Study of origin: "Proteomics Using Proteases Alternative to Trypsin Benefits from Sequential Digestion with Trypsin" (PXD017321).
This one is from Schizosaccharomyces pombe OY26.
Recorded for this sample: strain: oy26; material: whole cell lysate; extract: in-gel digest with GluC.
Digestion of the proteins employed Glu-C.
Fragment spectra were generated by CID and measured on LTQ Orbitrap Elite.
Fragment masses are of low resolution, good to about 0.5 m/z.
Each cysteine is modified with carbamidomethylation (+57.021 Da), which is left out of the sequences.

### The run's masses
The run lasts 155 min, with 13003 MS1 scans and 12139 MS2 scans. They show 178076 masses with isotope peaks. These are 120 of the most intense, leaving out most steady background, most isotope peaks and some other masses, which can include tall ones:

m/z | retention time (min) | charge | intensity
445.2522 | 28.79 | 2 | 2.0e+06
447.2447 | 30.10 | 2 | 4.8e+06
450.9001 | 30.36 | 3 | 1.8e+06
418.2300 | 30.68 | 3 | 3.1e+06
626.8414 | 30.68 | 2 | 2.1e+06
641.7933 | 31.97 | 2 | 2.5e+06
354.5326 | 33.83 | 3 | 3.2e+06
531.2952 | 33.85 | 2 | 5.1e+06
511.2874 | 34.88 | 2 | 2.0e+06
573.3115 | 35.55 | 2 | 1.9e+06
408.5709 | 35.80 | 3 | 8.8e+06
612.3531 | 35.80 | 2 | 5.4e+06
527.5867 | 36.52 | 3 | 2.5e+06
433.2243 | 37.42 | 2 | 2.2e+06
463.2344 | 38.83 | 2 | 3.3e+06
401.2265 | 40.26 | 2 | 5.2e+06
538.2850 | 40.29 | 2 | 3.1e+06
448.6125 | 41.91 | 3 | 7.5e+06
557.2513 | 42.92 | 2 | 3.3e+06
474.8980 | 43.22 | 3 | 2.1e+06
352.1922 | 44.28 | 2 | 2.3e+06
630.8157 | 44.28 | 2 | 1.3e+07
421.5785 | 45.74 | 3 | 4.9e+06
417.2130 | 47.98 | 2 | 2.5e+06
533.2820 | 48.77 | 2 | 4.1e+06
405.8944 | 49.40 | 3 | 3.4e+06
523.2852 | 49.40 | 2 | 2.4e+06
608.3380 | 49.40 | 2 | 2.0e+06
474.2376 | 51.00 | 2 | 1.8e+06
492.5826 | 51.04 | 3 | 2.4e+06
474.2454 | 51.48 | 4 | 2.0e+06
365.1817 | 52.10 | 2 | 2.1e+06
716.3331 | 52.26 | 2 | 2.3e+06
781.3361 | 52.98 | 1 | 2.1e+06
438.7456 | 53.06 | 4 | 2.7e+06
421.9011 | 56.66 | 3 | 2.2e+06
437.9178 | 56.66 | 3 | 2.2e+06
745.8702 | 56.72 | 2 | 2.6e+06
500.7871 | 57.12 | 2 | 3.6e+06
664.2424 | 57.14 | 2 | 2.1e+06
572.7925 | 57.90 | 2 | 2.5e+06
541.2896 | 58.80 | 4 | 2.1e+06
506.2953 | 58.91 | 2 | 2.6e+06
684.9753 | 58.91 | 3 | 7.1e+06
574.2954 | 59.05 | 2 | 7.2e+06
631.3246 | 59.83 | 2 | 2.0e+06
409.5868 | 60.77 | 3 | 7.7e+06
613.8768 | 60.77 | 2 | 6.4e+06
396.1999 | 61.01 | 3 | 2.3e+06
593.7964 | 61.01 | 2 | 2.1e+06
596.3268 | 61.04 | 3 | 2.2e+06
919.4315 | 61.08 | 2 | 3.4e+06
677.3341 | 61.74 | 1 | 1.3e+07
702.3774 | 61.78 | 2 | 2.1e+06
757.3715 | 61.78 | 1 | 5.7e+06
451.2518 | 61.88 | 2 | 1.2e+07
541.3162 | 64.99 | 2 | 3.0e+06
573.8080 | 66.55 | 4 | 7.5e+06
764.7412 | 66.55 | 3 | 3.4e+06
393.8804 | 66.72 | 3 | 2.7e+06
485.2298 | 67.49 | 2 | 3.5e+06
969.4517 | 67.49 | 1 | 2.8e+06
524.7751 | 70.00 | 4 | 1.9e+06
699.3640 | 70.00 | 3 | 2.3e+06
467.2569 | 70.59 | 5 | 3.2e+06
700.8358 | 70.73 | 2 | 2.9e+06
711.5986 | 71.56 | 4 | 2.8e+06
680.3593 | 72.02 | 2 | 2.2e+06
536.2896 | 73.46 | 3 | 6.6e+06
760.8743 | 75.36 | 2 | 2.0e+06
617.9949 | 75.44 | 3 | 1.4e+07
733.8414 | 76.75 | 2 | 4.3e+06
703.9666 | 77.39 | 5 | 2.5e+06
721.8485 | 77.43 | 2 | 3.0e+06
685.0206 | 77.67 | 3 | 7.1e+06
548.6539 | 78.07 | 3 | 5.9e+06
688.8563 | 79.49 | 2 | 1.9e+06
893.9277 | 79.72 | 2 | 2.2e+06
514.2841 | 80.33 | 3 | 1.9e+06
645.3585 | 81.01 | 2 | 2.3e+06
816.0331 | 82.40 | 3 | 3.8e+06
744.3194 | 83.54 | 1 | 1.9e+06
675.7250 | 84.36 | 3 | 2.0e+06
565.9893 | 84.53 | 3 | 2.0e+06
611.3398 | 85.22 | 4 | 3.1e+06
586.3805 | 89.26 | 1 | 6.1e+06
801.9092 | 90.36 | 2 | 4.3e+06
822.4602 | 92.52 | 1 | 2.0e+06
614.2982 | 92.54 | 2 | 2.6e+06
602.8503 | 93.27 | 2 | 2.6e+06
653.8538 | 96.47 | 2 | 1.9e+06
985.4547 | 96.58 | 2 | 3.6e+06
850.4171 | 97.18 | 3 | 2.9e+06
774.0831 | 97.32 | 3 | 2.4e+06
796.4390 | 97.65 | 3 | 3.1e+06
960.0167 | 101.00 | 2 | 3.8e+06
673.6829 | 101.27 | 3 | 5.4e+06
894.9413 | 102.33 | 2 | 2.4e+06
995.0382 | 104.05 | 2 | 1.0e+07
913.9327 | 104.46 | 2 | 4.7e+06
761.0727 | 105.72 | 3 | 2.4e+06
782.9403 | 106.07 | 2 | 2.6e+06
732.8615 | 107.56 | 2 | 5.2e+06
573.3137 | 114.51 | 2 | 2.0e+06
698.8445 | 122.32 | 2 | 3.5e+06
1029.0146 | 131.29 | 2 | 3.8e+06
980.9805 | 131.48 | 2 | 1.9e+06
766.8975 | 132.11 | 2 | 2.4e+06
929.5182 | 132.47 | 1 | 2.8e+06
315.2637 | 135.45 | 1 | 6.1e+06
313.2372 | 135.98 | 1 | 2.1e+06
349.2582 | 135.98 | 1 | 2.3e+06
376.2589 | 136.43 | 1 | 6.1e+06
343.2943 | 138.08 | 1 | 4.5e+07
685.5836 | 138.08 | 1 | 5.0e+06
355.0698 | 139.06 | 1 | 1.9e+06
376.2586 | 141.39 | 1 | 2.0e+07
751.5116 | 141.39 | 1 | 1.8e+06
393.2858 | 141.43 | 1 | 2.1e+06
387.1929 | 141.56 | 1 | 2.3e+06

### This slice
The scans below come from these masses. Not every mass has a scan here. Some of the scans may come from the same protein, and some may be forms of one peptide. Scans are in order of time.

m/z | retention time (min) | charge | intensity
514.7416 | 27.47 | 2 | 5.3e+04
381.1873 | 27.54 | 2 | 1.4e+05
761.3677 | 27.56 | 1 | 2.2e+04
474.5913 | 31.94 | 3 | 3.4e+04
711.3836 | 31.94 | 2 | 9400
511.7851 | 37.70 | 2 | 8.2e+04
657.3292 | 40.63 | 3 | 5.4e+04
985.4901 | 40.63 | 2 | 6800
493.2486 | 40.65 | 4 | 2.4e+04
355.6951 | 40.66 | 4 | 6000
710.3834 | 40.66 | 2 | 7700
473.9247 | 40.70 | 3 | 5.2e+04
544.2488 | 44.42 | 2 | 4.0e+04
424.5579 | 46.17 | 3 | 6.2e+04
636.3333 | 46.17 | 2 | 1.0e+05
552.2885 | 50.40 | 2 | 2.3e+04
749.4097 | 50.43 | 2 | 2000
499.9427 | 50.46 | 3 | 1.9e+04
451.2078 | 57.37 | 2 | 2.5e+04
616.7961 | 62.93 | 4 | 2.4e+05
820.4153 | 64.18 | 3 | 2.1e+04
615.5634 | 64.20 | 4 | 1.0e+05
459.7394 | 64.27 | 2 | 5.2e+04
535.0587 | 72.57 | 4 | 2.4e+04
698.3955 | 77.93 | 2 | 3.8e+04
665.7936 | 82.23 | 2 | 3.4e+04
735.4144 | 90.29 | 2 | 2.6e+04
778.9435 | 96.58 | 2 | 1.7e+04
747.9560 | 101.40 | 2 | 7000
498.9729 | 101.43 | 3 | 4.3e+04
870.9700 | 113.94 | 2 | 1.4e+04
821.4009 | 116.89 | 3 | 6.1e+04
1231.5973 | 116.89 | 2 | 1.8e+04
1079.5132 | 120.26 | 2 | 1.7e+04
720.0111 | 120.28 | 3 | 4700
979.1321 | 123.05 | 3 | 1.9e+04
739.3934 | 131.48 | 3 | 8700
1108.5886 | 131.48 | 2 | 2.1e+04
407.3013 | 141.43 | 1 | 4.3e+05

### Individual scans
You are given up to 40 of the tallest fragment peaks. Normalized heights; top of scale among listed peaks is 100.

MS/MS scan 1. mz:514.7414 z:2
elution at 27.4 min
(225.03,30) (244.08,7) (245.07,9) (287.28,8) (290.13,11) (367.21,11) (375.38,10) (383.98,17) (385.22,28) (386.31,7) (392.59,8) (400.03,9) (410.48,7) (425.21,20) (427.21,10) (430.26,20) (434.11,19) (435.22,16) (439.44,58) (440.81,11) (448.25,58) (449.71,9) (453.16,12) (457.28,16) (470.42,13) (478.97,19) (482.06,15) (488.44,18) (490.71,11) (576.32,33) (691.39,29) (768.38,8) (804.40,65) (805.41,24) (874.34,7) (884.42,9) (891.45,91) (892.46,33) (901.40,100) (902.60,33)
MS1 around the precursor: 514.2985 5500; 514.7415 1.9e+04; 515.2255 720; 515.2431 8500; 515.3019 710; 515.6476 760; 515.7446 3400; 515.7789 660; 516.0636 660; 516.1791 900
What each peak is: b2 = 225.03 | y2-H2O = 244.08 | y2-NH3 = 245.07 | a4 = 425.21 | b8 2+ = 448.25 | b4 = 453.16 | y5 = 576.32 | y6 = 691.39 | y7 = 804.40 | y7 M+1 = 805.41 | y8-NH3 = 874.34 | y8 = 891.45 | y8 M+1 = 892.46
Candidate sequences:
1. HSIDRASQD	0.99
From: Acetyl-CoA acetyltransferase (erg10, Q9UQW6)

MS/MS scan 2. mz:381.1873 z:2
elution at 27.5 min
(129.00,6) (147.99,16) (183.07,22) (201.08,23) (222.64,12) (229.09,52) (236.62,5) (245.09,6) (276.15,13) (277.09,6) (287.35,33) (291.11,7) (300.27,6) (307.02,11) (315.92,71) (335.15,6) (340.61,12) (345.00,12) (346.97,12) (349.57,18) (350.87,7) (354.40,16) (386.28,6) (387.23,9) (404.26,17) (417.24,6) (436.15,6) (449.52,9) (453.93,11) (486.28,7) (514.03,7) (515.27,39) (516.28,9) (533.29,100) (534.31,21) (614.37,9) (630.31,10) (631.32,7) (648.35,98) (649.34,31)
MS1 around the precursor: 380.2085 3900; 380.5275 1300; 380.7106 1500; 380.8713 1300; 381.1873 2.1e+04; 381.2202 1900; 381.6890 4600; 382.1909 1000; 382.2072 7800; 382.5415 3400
What each peak is: y1 = 147.99 | a2 = 201.08 | b2 = 229.09 | b3 = 300.27 | b4 = 387.23 | b5 = 515.27 | y5 = 533.29 | y5 M+1 = 534.31 | b6 = 614.37 | y6-H2O = 630.31 | y6 = 648.35 | y6 M+1 = 649.34
Candidate sequences:
1. LDASQVE	0.90
2. LDVSQAE	0.05
The evidence is split between these peptides.
From: Superkiller protein 3 (ski3, O94474)

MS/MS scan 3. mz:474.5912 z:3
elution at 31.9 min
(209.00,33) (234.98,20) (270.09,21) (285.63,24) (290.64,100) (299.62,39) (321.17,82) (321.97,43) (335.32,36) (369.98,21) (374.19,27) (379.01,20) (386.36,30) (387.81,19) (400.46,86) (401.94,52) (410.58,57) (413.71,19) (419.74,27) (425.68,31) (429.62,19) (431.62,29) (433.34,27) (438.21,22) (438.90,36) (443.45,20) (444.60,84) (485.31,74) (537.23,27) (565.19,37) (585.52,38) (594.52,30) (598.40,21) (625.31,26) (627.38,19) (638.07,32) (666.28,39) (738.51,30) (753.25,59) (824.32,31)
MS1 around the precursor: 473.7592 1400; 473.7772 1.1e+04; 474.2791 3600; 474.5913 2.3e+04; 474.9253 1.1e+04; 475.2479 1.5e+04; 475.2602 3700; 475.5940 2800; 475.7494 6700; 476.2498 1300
What each peak is: y2 = 234.98 | b2 = 270.09 | b5 2+ = 299.62 | b6 2+ = 335.32 | b7 2+ or y11-H2O 3+ = 379.01 | b12 3+ = 425.68 | b8 2+ = 429.62 | b4 = 485.31 | b10 2+ = 537.23 | y5 = 565.19 | b11 2+ = 594.52 | b5 = 598.40 | b12 2+ = 638.07 | y6 = 666.28 | y7 = 753.25 | y8 = 824.32
Candidate sequences:
1. RLSKLASTSKDSE	0.99
From: Damage-control phosphatase SPAC806.04c (SPAC806.04c, Q9UT55)

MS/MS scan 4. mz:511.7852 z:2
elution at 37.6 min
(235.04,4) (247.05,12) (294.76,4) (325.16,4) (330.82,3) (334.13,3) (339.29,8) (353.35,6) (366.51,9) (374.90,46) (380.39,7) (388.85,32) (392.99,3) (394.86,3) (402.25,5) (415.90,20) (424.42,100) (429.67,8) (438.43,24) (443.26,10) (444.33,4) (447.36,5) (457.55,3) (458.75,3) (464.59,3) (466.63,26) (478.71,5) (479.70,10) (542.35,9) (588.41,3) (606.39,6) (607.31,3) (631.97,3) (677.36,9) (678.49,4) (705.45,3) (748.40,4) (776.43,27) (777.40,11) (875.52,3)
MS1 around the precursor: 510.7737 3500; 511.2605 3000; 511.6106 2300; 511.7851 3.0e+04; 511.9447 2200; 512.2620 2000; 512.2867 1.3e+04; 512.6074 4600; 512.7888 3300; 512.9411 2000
What each peak is: y2 = 247.05 | b6 2+ = 339.29 | b7 2+ = 388.85 | b8 2+ = 438.43 | b4 = 443.26 | b5-H2O = 588.41 | b5 = 606.39 | b5 M+1 = 607.31 | b6 = 677.36 | b6 M+1 = 678.49 | b7 = 776.43 | b7 M+1 = 777.40 | b8 = 875.52
Candidate sequences:
1. RTGKYAVVE	0.75
2. SKRYAAVVE	0.10
The evidence is split between these peptides.
From: Damage-control phosphatase SPAC806.04c (SPAC806.04c, Q9UT55) (or a close relative), if the peptide is right

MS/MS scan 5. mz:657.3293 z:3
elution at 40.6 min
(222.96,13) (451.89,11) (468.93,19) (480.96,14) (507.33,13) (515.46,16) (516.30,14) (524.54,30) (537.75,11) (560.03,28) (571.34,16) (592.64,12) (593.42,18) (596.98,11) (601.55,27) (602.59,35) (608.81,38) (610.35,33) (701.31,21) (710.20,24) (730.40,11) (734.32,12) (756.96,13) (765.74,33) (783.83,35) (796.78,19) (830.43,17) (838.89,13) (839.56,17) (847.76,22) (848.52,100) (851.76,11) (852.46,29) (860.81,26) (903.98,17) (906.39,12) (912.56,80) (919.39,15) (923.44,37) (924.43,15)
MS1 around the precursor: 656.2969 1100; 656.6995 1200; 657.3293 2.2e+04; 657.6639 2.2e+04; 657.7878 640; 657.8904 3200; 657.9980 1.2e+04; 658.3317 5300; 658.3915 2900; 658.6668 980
What each peak is: a4 = 507.33 | b9-H2O 2+ = 515.46 | b9 2+ = 524.54 | b10 2+ = 560.03 | b11-H2O 2+ = 601.55 | b11 2+ = 610.35 | b13 2+ = 710.20 | b6 or y6-NH3 = 734.32 | b14 2+ = 783.83 | y14 2+ = 796.78 | b7-H2O = 830.43 | b7 = 848.52 | y7 = 852.46 | y15 2+ = 860.81 | b8 = 919.39 | y8 = 923.44 | y8 M+1 = 924.43
Candidate sequences:
1. SYKRAQNAQATKAFEQE	0.99
From: Acetyl-CoA acetyltransferase (erg10, Q9UQW6)

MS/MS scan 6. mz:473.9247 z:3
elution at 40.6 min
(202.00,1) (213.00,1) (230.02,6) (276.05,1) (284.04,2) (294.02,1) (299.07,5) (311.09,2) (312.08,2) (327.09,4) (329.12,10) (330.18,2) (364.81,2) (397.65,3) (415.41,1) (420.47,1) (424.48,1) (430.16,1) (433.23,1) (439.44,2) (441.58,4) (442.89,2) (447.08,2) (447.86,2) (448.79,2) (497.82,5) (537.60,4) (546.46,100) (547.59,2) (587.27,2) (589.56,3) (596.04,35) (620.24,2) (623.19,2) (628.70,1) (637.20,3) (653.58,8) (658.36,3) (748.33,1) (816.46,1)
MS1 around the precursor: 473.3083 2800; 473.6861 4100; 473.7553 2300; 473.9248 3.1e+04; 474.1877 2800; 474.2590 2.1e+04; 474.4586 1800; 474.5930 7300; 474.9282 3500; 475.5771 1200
What each peak is: b2 = 230.02 | b3 = 329.12 | y9 3+ = 364.81 | y10 3+ = 397.65 | y7 2+ = 441.58 | y8 2+ = 497.82 | y9 2+ = 546.46 | y10 2+ = 596.04 | b11 2+ = 637.20 | y11 2+ = 653.58
Candidate sequences:
1. NDVPLRYGTKKE	0.99
From: Isopentenyl-diphosphate delta-isomerase (idi1, Q10132)

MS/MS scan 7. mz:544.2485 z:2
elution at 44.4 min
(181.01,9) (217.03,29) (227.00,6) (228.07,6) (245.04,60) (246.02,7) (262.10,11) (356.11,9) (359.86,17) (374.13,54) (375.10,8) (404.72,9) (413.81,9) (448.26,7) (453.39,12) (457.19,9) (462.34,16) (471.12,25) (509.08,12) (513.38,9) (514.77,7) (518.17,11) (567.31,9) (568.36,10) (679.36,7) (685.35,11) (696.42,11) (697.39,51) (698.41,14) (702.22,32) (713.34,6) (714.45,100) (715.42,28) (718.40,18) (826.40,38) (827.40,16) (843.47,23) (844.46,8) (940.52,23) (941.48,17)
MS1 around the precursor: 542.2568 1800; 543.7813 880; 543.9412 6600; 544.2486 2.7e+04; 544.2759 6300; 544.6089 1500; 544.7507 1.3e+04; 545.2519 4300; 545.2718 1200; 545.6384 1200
What each peak is: a2 = 217.03 | b2-H2O = 227.00 | b2 = 245.04 | y2 = 262.10 | b3-H2O = 356.11 | b3 = 374.13 | b4 = 471.12 | a6 = 685.35 | y6-H2O = 696.42 | y6-NH3 = 697.39 | y6-NH3 M+1 = 698.41 | b6 = 713.34 | y6 = 714.45 | y6 M+1 = 715.42 | b7 = 826.40 | b7 M+1 = 827.40 | y7 = 843.47 | y7 M+1 = 844.46 | b8 = 940.52 | b8 M+1 = 941.48
Candidate sequences:
1. DEEPKNLNE	0.99
From: Acetyl-CoA acetyltransferase (erg10, Q9UQW6)

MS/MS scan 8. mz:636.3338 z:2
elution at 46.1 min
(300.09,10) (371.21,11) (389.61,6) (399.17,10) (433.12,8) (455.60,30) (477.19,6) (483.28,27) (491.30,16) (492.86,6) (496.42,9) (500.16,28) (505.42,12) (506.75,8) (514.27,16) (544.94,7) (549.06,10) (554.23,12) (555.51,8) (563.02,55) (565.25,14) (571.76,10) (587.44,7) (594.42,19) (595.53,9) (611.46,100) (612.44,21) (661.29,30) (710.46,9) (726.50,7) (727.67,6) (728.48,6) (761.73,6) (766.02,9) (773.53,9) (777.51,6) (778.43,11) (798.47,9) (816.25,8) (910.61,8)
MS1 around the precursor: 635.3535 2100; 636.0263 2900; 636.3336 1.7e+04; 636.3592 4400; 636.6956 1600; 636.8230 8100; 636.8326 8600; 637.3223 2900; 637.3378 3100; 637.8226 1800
What each peak is: y4 = 477.19 | b4 = 483.28 | b9 2+ = 505.42 | b10 2+ = 563.02 | b5-NH3 = 594.42 | b5-NH3 M+1 = 595.53 | b5 = 611.46 | b5 M+1 = 612.44 | y6 = 661.29 | b7-H2O = 777.51 | b7-NH3 = 778.43 | b8 = 910.61
Candidate sequences:
1. RVNIKPSDVDE	0.99
From: Acetyl-CoA acetyltransferase (erg10, Q9UQW6)

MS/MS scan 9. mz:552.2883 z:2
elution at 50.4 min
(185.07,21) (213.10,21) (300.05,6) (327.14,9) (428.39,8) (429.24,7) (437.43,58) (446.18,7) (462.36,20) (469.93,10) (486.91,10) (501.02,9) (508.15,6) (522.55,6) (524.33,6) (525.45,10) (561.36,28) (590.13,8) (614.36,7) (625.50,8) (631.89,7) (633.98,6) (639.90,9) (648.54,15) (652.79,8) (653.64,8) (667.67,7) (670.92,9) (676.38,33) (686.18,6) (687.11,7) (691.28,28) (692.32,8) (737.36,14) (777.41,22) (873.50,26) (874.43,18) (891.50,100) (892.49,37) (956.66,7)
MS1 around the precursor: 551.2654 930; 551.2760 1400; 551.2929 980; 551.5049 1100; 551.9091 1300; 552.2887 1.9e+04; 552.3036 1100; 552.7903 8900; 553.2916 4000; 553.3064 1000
What each peak is: a2 = 185.07 | b2 = 213.10 | b3 = 327.14 | b4 = 428.39 | y8-H2O 2+ = 437.43 | y8 2+ = 446.18 | y4 = 462.36 | y9-H2O 2+ = 486.91 | y5 = 561.36 | a6 = 614.36 | y6 = 676.38 | y7 = 777.41 | y8-H2O = 873.50 | y8 = 891.50 | y8 M+1 = 892.49 | b9 = 956.66
Candidate sequences:
1. LVNTDVRASE	0.99
From: Phosphoacetylglucosamine mutase 1 (SPAC13C5.05c, Q09687)

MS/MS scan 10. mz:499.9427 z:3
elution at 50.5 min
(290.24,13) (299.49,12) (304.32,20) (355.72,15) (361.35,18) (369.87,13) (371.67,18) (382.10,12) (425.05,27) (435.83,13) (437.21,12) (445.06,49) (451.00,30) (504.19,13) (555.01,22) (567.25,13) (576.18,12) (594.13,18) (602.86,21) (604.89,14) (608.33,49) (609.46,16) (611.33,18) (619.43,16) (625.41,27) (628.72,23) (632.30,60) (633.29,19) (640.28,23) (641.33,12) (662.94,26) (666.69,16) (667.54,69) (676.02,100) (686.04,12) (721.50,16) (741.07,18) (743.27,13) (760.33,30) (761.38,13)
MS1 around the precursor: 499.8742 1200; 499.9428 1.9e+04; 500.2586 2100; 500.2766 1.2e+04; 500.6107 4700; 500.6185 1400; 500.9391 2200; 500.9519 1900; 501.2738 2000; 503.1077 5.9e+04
What each peak is: b6 2+ = 369.87 | y7 2+ = 437.21 | y4 = 504.19 | b9 2+ = 576.18 | b5-NH3 = 608.33 | b5-NH3 M+1 = 609.46 | b10 2+ = 611.33 | b5 = 625.41 | y5 = 632.30 | y5 M+1 = 633.29 | b11 2+ = 676.02 | y6 = 760.33 | y6 M+1 = 761.38
Candidate sequences:
1. QNRLLLQQRAEE	0.99
From: Isopentenyl-diphosphate delta-isomerase (idi1, Q10132)

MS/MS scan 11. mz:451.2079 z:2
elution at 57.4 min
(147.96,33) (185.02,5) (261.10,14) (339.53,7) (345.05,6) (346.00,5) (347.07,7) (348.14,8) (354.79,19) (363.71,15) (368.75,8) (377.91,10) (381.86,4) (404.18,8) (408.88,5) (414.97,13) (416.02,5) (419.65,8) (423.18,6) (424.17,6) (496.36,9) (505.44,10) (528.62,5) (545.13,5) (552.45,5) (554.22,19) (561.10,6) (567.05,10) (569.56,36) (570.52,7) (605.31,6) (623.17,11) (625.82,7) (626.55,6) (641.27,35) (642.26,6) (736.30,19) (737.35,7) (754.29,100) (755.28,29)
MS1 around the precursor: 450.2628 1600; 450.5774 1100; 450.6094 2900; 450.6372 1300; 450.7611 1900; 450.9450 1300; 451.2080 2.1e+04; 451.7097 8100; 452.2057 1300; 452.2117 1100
What each peak is: y1 = 147.96 | y2 = 261.10 | b7 2+ = 377.91 | b4 = 423.18 | b5 = 554.22 | b6-H2O = 623.17 | b6 = 641.27 | b6 M+1 = 642.26 | b7-H2O = 736.30 | b7-H2O M+1 = 737.35 | b7 = 754.29 | b7 M+1 = 755.28
Candidate sequences:
1. IHDGMSLE	0.85
2. another sequence or form	0.15
From: Ubiquitin-like modifier hub1 (hub1, O94650)

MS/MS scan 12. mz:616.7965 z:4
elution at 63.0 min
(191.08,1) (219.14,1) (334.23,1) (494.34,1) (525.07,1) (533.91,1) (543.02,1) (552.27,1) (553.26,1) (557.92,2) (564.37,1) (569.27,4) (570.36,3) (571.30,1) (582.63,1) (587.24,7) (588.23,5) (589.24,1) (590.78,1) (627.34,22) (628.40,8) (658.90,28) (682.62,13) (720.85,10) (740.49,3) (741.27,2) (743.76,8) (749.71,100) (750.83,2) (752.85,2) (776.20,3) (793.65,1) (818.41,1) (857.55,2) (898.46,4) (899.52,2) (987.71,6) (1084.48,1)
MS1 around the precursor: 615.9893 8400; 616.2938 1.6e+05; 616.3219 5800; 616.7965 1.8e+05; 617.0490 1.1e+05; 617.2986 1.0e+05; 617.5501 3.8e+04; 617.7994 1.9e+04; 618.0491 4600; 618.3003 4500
What each peak is: y11 2+ = 627.34 | y17 3+ = 658.90 | y18 3+ = 682.62 | y19 3+ = 720.85 | y13 2+ = 740.49 | y20 3+ = 749.71 | y14 2+ = 776.20 | y15 2+ = 857.55 | y17 2+ = 987.71
Candidate sequences:
1. SMSNAPYYAPKNRFGAKYGNVE	0.95
From: Acetyl-CoA acetyltransferase (erg10, Q9UQW6)

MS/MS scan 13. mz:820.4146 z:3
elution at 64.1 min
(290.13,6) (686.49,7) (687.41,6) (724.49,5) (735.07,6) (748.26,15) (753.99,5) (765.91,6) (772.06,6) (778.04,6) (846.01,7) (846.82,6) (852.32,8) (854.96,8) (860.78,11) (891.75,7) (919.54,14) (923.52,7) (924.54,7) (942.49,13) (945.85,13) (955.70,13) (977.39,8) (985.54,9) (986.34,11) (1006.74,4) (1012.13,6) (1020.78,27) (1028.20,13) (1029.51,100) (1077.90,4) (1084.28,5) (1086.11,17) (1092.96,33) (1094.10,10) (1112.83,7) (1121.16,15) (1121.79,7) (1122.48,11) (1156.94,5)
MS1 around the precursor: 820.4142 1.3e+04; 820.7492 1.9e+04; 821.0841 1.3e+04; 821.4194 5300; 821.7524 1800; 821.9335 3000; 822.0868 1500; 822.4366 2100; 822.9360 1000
Compared with scan 5, the neutral mass is about 489.26 Da heavier. The peaks in common include scan 5's y7, y8 and y15 2+. Moved by the same mass, divided by the ion's charge: that scan's b11 2+ to 854.96 (b16 2+ here), b14 2+ to 1028.20 (b19 2+ here).
What each peak is: b3 = 290.13 | y18 3+ = 686.49 | b16-H2O 2+ = 846.01 | y7 = 852.32 | b16 2+ = 854.96 | y15 2+ = 860.78 | y8 = 923.52 | b18-H2O 2+ or b18-NH3 2+ = 945.85 | y17 2+ = 985.54 | b19 2+ = 1028.20 | b20 2+ = 1092.96 | y20 2+ = 1121.16 | y10 = 1122.48
Candidate sequences:
1. AFAISSYKRAQNAQATKAFEQE	0.99
From: Acetyl-CoA acetyltransferase (erg10, Q9UQW6)

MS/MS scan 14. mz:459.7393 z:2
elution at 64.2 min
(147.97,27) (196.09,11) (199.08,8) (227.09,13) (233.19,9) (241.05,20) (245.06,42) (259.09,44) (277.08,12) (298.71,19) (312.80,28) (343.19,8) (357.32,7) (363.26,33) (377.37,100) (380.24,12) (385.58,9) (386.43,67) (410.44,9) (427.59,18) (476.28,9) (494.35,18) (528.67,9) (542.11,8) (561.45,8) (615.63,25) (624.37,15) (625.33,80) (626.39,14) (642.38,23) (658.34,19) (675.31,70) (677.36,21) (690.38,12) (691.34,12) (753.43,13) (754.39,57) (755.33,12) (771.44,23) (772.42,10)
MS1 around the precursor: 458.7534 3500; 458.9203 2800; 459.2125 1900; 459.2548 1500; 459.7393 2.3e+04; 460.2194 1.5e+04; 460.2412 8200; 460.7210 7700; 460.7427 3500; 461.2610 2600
What each peak is: y1 = 147.97 | y2 = 277.08 | b3-H2O = 380.24 | b6 2+ = 386.43 | b4-NH3 = 494.35 | b5-H2O = 624.37 | b5-NH3 = 625.33 | b5-NH3 M+1 = 626.39 | b5 = 642.38 | y5 = 677.36 | b6-H2O = 753.43 | b6-NH3 = 754.39 | b6-NH3 M+1 = 755.33 | b6 = 771.44 | b6 M+1 = 772.42
Candidate sequences:
1. QLRLMEE	0.95
From: Isopentenyl-diphosphate delta-isomerase (idi1, Q10132)

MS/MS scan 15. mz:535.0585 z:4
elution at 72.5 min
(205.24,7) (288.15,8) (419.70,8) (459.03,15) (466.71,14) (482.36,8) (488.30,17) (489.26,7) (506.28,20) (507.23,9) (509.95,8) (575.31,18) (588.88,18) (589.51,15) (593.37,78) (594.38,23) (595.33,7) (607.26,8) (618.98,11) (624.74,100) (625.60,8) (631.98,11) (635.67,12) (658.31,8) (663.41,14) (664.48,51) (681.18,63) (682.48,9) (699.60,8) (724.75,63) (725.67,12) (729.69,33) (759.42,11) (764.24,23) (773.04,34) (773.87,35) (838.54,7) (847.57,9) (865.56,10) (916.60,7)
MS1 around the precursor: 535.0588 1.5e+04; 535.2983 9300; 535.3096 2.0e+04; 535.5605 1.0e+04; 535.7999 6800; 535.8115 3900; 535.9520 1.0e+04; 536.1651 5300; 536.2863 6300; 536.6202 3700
What each peak is: y8 2+ = 419.70 | b4-H2O = 488.30 | b4 = 506.28 | b4 M+1 = 507.23 | b5-H2O = 575.31 | y11 2+ = 588.88 | b5 = 593.37 | b5 M+1 = 594.38 | y12 2+ = 624.74 | b19 3+ = 664.48 | y13 2+ = 681.18 | y14 2+ = 724.75 | b7-H2O = 759.42 | y15 2+ = 773.04 | y8 = 838.54
Candidate sequences:
1. RFTTSPSLAIPKALKHAGIE	0.90
From: Acetyl-CoA acetyltransferase (erg10, Q9UQW6)

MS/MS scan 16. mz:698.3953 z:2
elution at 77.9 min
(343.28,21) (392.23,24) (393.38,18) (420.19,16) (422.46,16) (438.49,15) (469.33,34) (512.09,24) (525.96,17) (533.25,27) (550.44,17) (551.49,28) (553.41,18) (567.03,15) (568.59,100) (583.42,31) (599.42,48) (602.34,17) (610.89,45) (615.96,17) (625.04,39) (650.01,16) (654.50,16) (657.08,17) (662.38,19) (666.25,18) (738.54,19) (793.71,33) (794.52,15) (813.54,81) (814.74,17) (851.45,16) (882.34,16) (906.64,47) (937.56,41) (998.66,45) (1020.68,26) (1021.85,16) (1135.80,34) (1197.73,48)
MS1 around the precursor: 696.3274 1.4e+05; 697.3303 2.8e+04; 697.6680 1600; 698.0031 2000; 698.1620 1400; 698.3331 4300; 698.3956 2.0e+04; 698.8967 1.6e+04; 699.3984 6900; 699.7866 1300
What each peak is: b11 2+ = 568.59 | b6 = 583.42 | y11 2+ = 599.42 | b12 2+ = 625.04 | b7-H2O = 662.38 | b8 = 793.71 | b8 M+1 = 794.52 | y7 = 813.54 | b9 = 906.64 | y9 = 998.66 | b10 = 1020.68 | b10 M+1 = 1021.85 | b11 = 1135.80 | y11 = 1197.73
Candidate sequences:
1. VVAQGKPLLNDLE	0.99
From: Damage-control phosphatase SPAC806.04c (SPAC806.04c, Q9UT55)

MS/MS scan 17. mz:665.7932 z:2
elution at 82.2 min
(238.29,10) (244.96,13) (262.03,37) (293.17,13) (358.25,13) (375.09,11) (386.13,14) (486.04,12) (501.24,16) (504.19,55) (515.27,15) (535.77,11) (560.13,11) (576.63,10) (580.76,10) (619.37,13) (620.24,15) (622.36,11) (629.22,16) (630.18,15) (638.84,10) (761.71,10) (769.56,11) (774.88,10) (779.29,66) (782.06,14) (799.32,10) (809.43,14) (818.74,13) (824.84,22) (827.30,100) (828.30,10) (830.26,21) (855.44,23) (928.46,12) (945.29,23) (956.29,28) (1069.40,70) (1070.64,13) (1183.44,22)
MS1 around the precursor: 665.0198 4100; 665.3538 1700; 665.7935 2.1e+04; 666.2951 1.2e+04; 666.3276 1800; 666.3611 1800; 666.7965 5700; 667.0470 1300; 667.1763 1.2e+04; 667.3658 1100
What each peak is: y2-NH3 = 244.96 | y2 = 262.03 | y3 = 375.09 | b4 = 386.13 | b5 = 501.24 | y4 = 504.19 | a7 = 799.32 | b7 = 827.30 | b7 M+1 = 828.30 | y6 = 830.26 | y7 = 945.29 | b8 = 956.29 | b9 = 1069.40 | b10 = 1183.44
Candidate sequences:
1. ASQVDYYEINE	0.99
From: Acetyl-CoA acetyltransferase (erg10, Q9UQW6)

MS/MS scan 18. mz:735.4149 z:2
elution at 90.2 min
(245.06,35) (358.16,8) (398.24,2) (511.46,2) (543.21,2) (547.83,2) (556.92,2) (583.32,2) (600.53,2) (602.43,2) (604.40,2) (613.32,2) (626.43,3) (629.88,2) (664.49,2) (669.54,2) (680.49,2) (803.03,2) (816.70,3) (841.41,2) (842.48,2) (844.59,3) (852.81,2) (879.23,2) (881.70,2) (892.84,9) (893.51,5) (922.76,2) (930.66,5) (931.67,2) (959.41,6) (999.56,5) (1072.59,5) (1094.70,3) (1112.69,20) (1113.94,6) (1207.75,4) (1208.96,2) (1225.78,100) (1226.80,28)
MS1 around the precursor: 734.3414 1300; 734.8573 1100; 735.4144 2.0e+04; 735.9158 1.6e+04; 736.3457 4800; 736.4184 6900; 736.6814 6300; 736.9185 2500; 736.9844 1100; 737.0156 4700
What each peak is: y2 = 245.06 | y3 = 358.16 | b4 = 398.24 | b6 = 626.43 | y8 = 844.59 | y9 = 959.41 | b10 = 999.56 | y10 = 1072.59 | b11-H2O = 1094.70 | b11 = 1112.69 | b12-H2O = 1207.75 | b12 = 1225.78 | b12 M+1 = 1226.80
Candidate sequences:
1. IANVLDSKGTIIPE	0.99
From: Peroxiredoxin bcp1 (bcp1, O94561)

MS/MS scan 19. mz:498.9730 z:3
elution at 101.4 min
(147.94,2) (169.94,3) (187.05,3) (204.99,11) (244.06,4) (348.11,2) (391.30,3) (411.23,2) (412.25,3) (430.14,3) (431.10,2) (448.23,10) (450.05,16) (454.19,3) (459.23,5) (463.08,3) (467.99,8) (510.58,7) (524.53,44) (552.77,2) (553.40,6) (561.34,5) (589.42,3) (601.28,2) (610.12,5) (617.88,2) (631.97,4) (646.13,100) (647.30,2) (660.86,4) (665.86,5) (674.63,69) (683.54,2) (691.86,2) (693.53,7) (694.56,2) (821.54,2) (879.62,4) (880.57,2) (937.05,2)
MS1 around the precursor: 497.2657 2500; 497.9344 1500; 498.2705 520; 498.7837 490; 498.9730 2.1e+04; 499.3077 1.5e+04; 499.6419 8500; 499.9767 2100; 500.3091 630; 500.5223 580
What each peak is: y2 = 204.99 | y3 = 391.30 | b4 = 412.25 | y4-H2O = 430.14 | y4 = 448.23 | b13 3+ = 450.05 | b9 2+ = 467.99 | b10 2+ = 524.53 | y5 = 561.34 | b12 2+ = 646.13 | b13 2+ = 674.63 | b7 = 693.53 | b7 M+1 = 694.56 | b8 = 821.54
Candidate sequences:
1. LGLKPLAKIIGWGE	0.99
From: Acetyl-CoA acetyltransferase (erg10, Q9UQW6)

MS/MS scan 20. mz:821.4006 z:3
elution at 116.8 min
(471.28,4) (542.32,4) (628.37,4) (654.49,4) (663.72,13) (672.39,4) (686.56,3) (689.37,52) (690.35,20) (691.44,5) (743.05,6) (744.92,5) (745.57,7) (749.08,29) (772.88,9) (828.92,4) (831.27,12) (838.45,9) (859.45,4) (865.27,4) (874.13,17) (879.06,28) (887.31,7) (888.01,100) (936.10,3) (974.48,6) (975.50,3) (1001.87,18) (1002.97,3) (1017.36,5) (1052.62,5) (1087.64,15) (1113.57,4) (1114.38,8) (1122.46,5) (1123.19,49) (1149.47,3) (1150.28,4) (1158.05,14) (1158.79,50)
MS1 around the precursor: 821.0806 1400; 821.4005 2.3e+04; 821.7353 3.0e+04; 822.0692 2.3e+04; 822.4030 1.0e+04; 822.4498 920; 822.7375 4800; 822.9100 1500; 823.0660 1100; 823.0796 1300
What each peak is: b13 2+ = 663.72 | y7-NH3 = 672.39 | y7 = 689.37 | y7 M+1 = 690.35 | b14 2+ = 744.92 | b16 2+ = 831.27 | y9 = 859.45 | b18 2+ = 936.10 | y10 = 974.48 | y10 M+1 = 975.50 | b19 2+ = 1001.87 | b10 = 1052.62 | b23 2+ = 1158.05
Candidate sequences:
1. LVDGLLRDGLSDAYDGLPMGNAAE	0.90
From: Acetyl-CoA acetyltransferase (erg10, Q9UQW6)

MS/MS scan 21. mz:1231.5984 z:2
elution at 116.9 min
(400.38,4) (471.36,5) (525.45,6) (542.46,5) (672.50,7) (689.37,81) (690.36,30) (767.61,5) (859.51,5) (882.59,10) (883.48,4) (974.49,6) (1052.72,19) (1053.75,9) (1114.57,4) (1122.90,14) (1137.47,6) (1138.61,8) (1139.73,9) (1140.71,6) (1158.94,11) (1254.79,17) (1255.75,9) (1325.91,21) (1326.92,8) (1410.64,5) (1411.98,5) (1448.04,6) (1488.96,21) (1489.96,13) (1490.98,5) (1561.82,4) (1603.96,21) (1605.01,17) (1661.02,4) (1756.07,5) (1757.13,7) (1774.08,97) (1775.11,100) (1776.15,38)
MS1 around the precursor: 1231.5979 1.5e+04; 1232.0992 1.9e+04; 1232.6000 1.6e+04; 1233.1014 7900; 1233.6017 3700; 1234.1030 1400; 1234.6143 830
The same neutral mass as scan 20, in a different charge state and at about the same time. Shared peaks include that scan's b10, y7, y9 and y10.
What each peak is: y7-NH3 = 672.50 | y7 = 689.37 | y7 M+1 = 690.36 | b7 = 767.61 | y9 = 859.51 | b8 = 882.59 | b8 M+1 = 883.48 | y10 = 974.49 | b10 = 1052.72 | b10 M+1 = 1053.75 | b22 2+ or b11-NH3 = 1122.90 | y11 = 1137.47 | b11 = 1139.73 | b11 M+1 = 1140.71 | b12 = 1254.79 | b12 M+1 = 1255.75 | b13 = 1325.91 | b13 M+1 = 1326.92 | y14 = 1410.64 | b14 = 1488.96 | b14 M+1 = 1489.96 | b15 = 1603.96 | b15 M+1 = 1605.01 | b16 = 1661.02 | b17-H2O = 1756.07 | b17-NH3 = 1757.13 | b17 = 1774.08 | b17 M+1 = 1775.11
Candidate sequences:
1. LVDGLLRDGLSDAYDGLPMGNAAE	0.90
From: Acetyl-CoA acetyltransferase (erg10, Q9UQW6)

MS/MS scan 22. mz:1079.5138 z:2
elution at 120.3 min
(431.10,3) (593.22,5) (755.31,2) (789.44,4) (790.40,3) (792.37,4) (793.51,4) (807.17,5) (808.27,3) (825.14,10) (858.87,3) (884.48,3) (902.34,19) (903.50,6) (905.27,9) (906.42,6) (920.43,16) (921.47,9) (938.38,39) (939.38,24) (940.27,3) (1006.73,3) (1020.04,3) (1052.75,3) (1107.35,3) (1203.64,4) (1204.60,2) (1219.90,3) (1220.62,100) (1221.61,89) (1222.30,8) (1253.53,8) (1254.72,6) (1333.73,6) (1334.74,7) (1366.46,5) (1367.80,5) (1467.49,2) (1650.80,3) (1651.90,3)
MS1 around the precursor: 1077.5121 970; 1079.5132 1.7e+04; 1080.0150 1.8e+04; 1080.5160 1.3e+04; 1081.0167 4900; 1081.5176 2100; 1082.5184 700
What each peak is: y7 = 792.37 | b7-H2O = 807.17 | b7 = 825.14 | y8 = 905.27 | y8 M+1 = 906.42 | b8-H2O = 920.43 | b8-H2O M+1 = 921.47 | b8 = 938.38 | b8 M+1 = 939.38 | y11-NH3 = 1203.64 | y11-NH3 M+1 = 1204.60 | y11 = 1220.62 | y11 M+1 = 1221.61 | b11 = 1253.53 | b11 M+1 = 1254.72 | y12 = 1333.73
Candidate sequences:
1. SEQYSTEIPAFLTSNTLQE	0.90
From: 5'-AMP-activated protein kinase subunit beta (amk2, P78789)

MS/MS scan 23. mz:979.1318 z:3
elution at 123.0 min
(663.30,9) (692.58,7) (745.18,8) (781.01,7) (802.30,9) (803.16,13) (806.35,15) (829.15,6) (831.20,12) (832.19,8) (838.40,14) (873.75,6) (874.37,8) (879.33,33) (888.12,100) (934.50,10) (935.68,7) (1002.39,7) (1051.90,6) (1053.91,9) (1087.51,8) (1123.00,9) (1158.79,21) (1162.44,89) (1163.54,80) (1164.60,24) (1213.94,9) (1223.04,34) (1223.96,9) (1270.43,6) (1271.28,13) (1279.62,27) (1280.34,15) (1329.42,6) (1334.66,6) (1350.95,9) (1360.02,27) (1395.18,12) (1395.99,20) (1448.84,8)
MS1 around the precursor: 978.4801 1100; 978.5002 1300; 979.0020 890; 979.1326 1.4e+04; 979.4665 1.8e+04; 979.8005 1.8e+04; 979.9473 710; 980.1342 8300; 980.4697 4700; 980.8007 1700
Compared with scan 20, the neutral mass is about 473.19 Da heavier. Recurring here: that scan's b13 2+, b14 2+ and b16 2+. Moved by the same mass: that scan's y7 to 1162.44 (y11 here).
What each peak is: b13 2+ = 663.30 | b14 2+ = 745.18 | b15 2+ = 802.30 | b16 2+ = 831.20 | y9 = 934.50 | y9 M+1 = 935.68 | b21 2+ = 1087.51 | b22 2+ = 1123.00 | y11 = 1162.44 | y11 M+1 = 1163.54 | b24 2+ = 1223.04 | b25 2+ = 1279.62
Candidate sequences:
1. LVDGLLRDGLSDAYDGLPMGNAAELCAE	0.90
From: Acetyl-CoA acetyltransferase (erg10, Q9UQW6)

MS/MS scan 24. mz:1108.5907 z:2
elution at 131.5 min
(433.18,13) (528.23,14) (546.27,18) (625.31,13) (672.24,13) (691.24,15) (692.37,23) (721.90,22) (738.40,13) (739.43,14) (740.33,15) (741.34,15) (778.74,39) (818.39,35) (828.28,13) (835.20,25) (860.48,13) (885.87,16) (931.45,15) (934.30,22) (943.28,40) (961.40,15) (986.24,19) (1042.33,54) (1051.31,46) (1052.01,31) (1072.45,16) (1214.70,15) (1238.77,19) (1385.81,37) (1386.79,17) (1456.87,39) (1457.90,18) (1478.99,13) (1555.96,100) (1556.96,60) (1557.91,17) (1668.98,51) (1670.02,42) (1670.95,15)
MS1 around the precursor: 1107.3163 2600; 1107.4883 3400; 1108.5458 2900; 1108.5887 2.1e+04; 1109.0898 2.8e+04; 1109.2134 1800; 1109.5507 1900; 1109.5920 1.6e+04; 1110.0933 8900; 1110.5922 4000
What each peak is: b7 = 738.40 | b15 2+ = 778.74 | b16 2+ = 835.20 | b18 2+ = 943.28 | b20 2+ = 1051.31 | y20 2+ = 1052.01 | b12 = 1238.77 | b13 = 1385.81 | b13 M+1 = 1386.79 | b14 = 1456.87 | b14 M+1 = 1457.90 | y14 = 1478.99 | b15 = 1555.96 | b15 M+1 = 1556.96 | b16 = 1668.98 | b16 M+1 = 1670.02
Candidate sequences:
1. IDISPLVSVDKAFAVITDSEP	0.99
From: Peroxiredoxin bcp1 (bcp1, O94561)

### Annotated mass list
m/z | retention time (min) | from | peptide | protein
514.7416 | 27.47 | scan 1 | HSIDRASQD | erg10
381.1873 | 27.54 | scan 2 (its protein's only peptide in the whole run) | LDASQVE | ski3 (rests on one peptide)
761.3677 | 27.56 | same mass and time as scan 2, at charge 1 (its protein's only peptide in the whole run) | LDASQVE | ski3 (rests on one peptide)
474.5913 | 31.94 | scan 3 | RLSKLASTSKDSE | SPAC806.04c
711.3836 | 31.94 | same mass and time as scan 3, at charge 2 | RLSKLASTSKDSE | SPAC806.04c
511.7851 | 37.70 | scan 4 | RTGKYAVVE (uncertain) | SPAC806.04c (or a close relative), if the peptide is right
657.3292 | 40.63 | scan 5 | SYKRAQNAQATKAFEQE | erg10
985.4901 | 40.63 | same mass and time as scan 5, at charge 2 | SYKRAQNAQATKAFEQE | erg10
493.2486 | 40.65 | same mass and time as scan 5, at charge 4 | SYKRAQNAQATKAFEQE | erg10
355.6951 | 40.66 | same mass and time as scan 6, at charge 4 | NDVPLRYGTKKE | idi1
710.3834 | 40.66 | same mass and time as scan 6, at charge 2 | NDVPLRYGTKKE | idi1
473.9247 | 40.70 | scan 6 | NDVPLRYGTKKE | idi1
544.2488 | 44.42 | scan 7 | DEEPKNLNE | erg10
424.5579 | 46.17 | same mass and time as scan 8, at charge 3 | RVNIKPSDVDE | erg10
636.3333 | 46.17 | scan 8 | RVNIKPSDVDE | erg10
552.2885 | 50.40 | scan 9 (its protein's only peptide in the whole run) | LVNTDVRASE | SPAC13C5.05c (rests on one peptide)
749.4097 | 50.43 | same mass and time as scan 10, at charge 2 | QNRLLLQQRAEE | idi1
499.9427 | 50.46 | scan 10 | QNRLLLQQRAEE | idi1
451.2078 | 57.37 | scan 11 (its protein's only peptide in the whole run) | IHDGMSLE | hub1 (rests on one peptide)
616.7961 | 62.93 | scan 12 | SMSNAPYYAPKNRFGAKYGNVE | erg10
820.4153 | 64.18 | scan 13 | AFAISSYKRAQNAQATKAFEQE | erg10
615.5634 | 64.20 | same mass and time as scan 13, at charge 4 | AFAISSYKRAQNAQATKAFEQE | erg10
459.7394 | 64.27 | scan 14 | QLRLMEE | idi1
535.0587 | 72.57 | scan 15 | RFTTSPSLAIPKALKHAGIE | erg10
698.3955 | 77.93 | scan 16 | VVAQGKPLLNDLE | SPAC806.04c
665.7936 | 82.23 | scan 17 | ASQVDYYEINE | erg10
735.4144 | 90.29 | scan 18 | IANVLDSKGTIIPE | bcp1
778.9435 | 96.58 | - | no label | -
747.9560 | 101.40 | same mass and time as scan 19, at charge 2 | LGLKPLAKIIGWGE | erg10
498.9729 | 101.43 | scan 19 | LGLKPLAKIIGWGE | erg10
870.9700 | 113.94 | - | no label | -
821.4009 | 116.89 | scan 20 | LVDGLLRDGLSDAYDGLPMGNAAE | erg10
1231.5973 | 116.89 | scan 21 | LVDGLLRDGLSDAYDGLPMGNAAE | erg10
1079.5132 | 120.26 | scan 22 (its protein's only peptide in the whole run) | SEQYSTEIPAFLTSNTLQE | amk2 (rests on one peptide)
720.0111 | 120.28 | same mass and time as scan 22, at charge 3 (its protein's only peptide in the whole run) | SEQYSTEIPAFLTSNTLQE | amk2 (rests on one peptide)
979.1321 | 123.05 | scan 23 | LVDGLLRDGLSDAYDGLPMGNAAELCAE | erg10
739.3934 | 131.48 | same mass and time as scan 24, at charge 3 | IDISPLVSVDKAFAVITDSEP | bcp1
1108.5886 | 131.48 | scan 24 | IDISPLVSVDKAFAVITDSEP | bcp1
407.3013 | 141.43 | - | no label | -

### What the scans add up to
- Scans 1, 5, 7, 8, 12, 13, 15, 17, 19, 20, 21 and 23: 11 peptides of Acetyl-CoA acetyltransferase (erg10, Q9UQW6). These scans cover residues 42-52, 119-168, 170-200, 220-228, 270-283 and 290-320 of its 395 residues.
- Scans 3 and 16: 2 peptides of Damage-control phosphatase SPAC806.04c (SPAC806.04c, Q9UT55). These scans cover residues 42-67 of its 438 residues. Scan 4 may belong here too.
- Scans 6, 10 and 14: 3 peptides of Isopentenyl-diphosphate delta-isomerase (idi1, Q10132). These scans cover residues 16-22, 30-41 and 65-76 of its 229 residues.
- Scans 18 and 24: 2 peptides of Peroxiredoxin bcp1 (bcp1, O94561). These scans cover residues 14-27 and 175-195 of its 195 residues.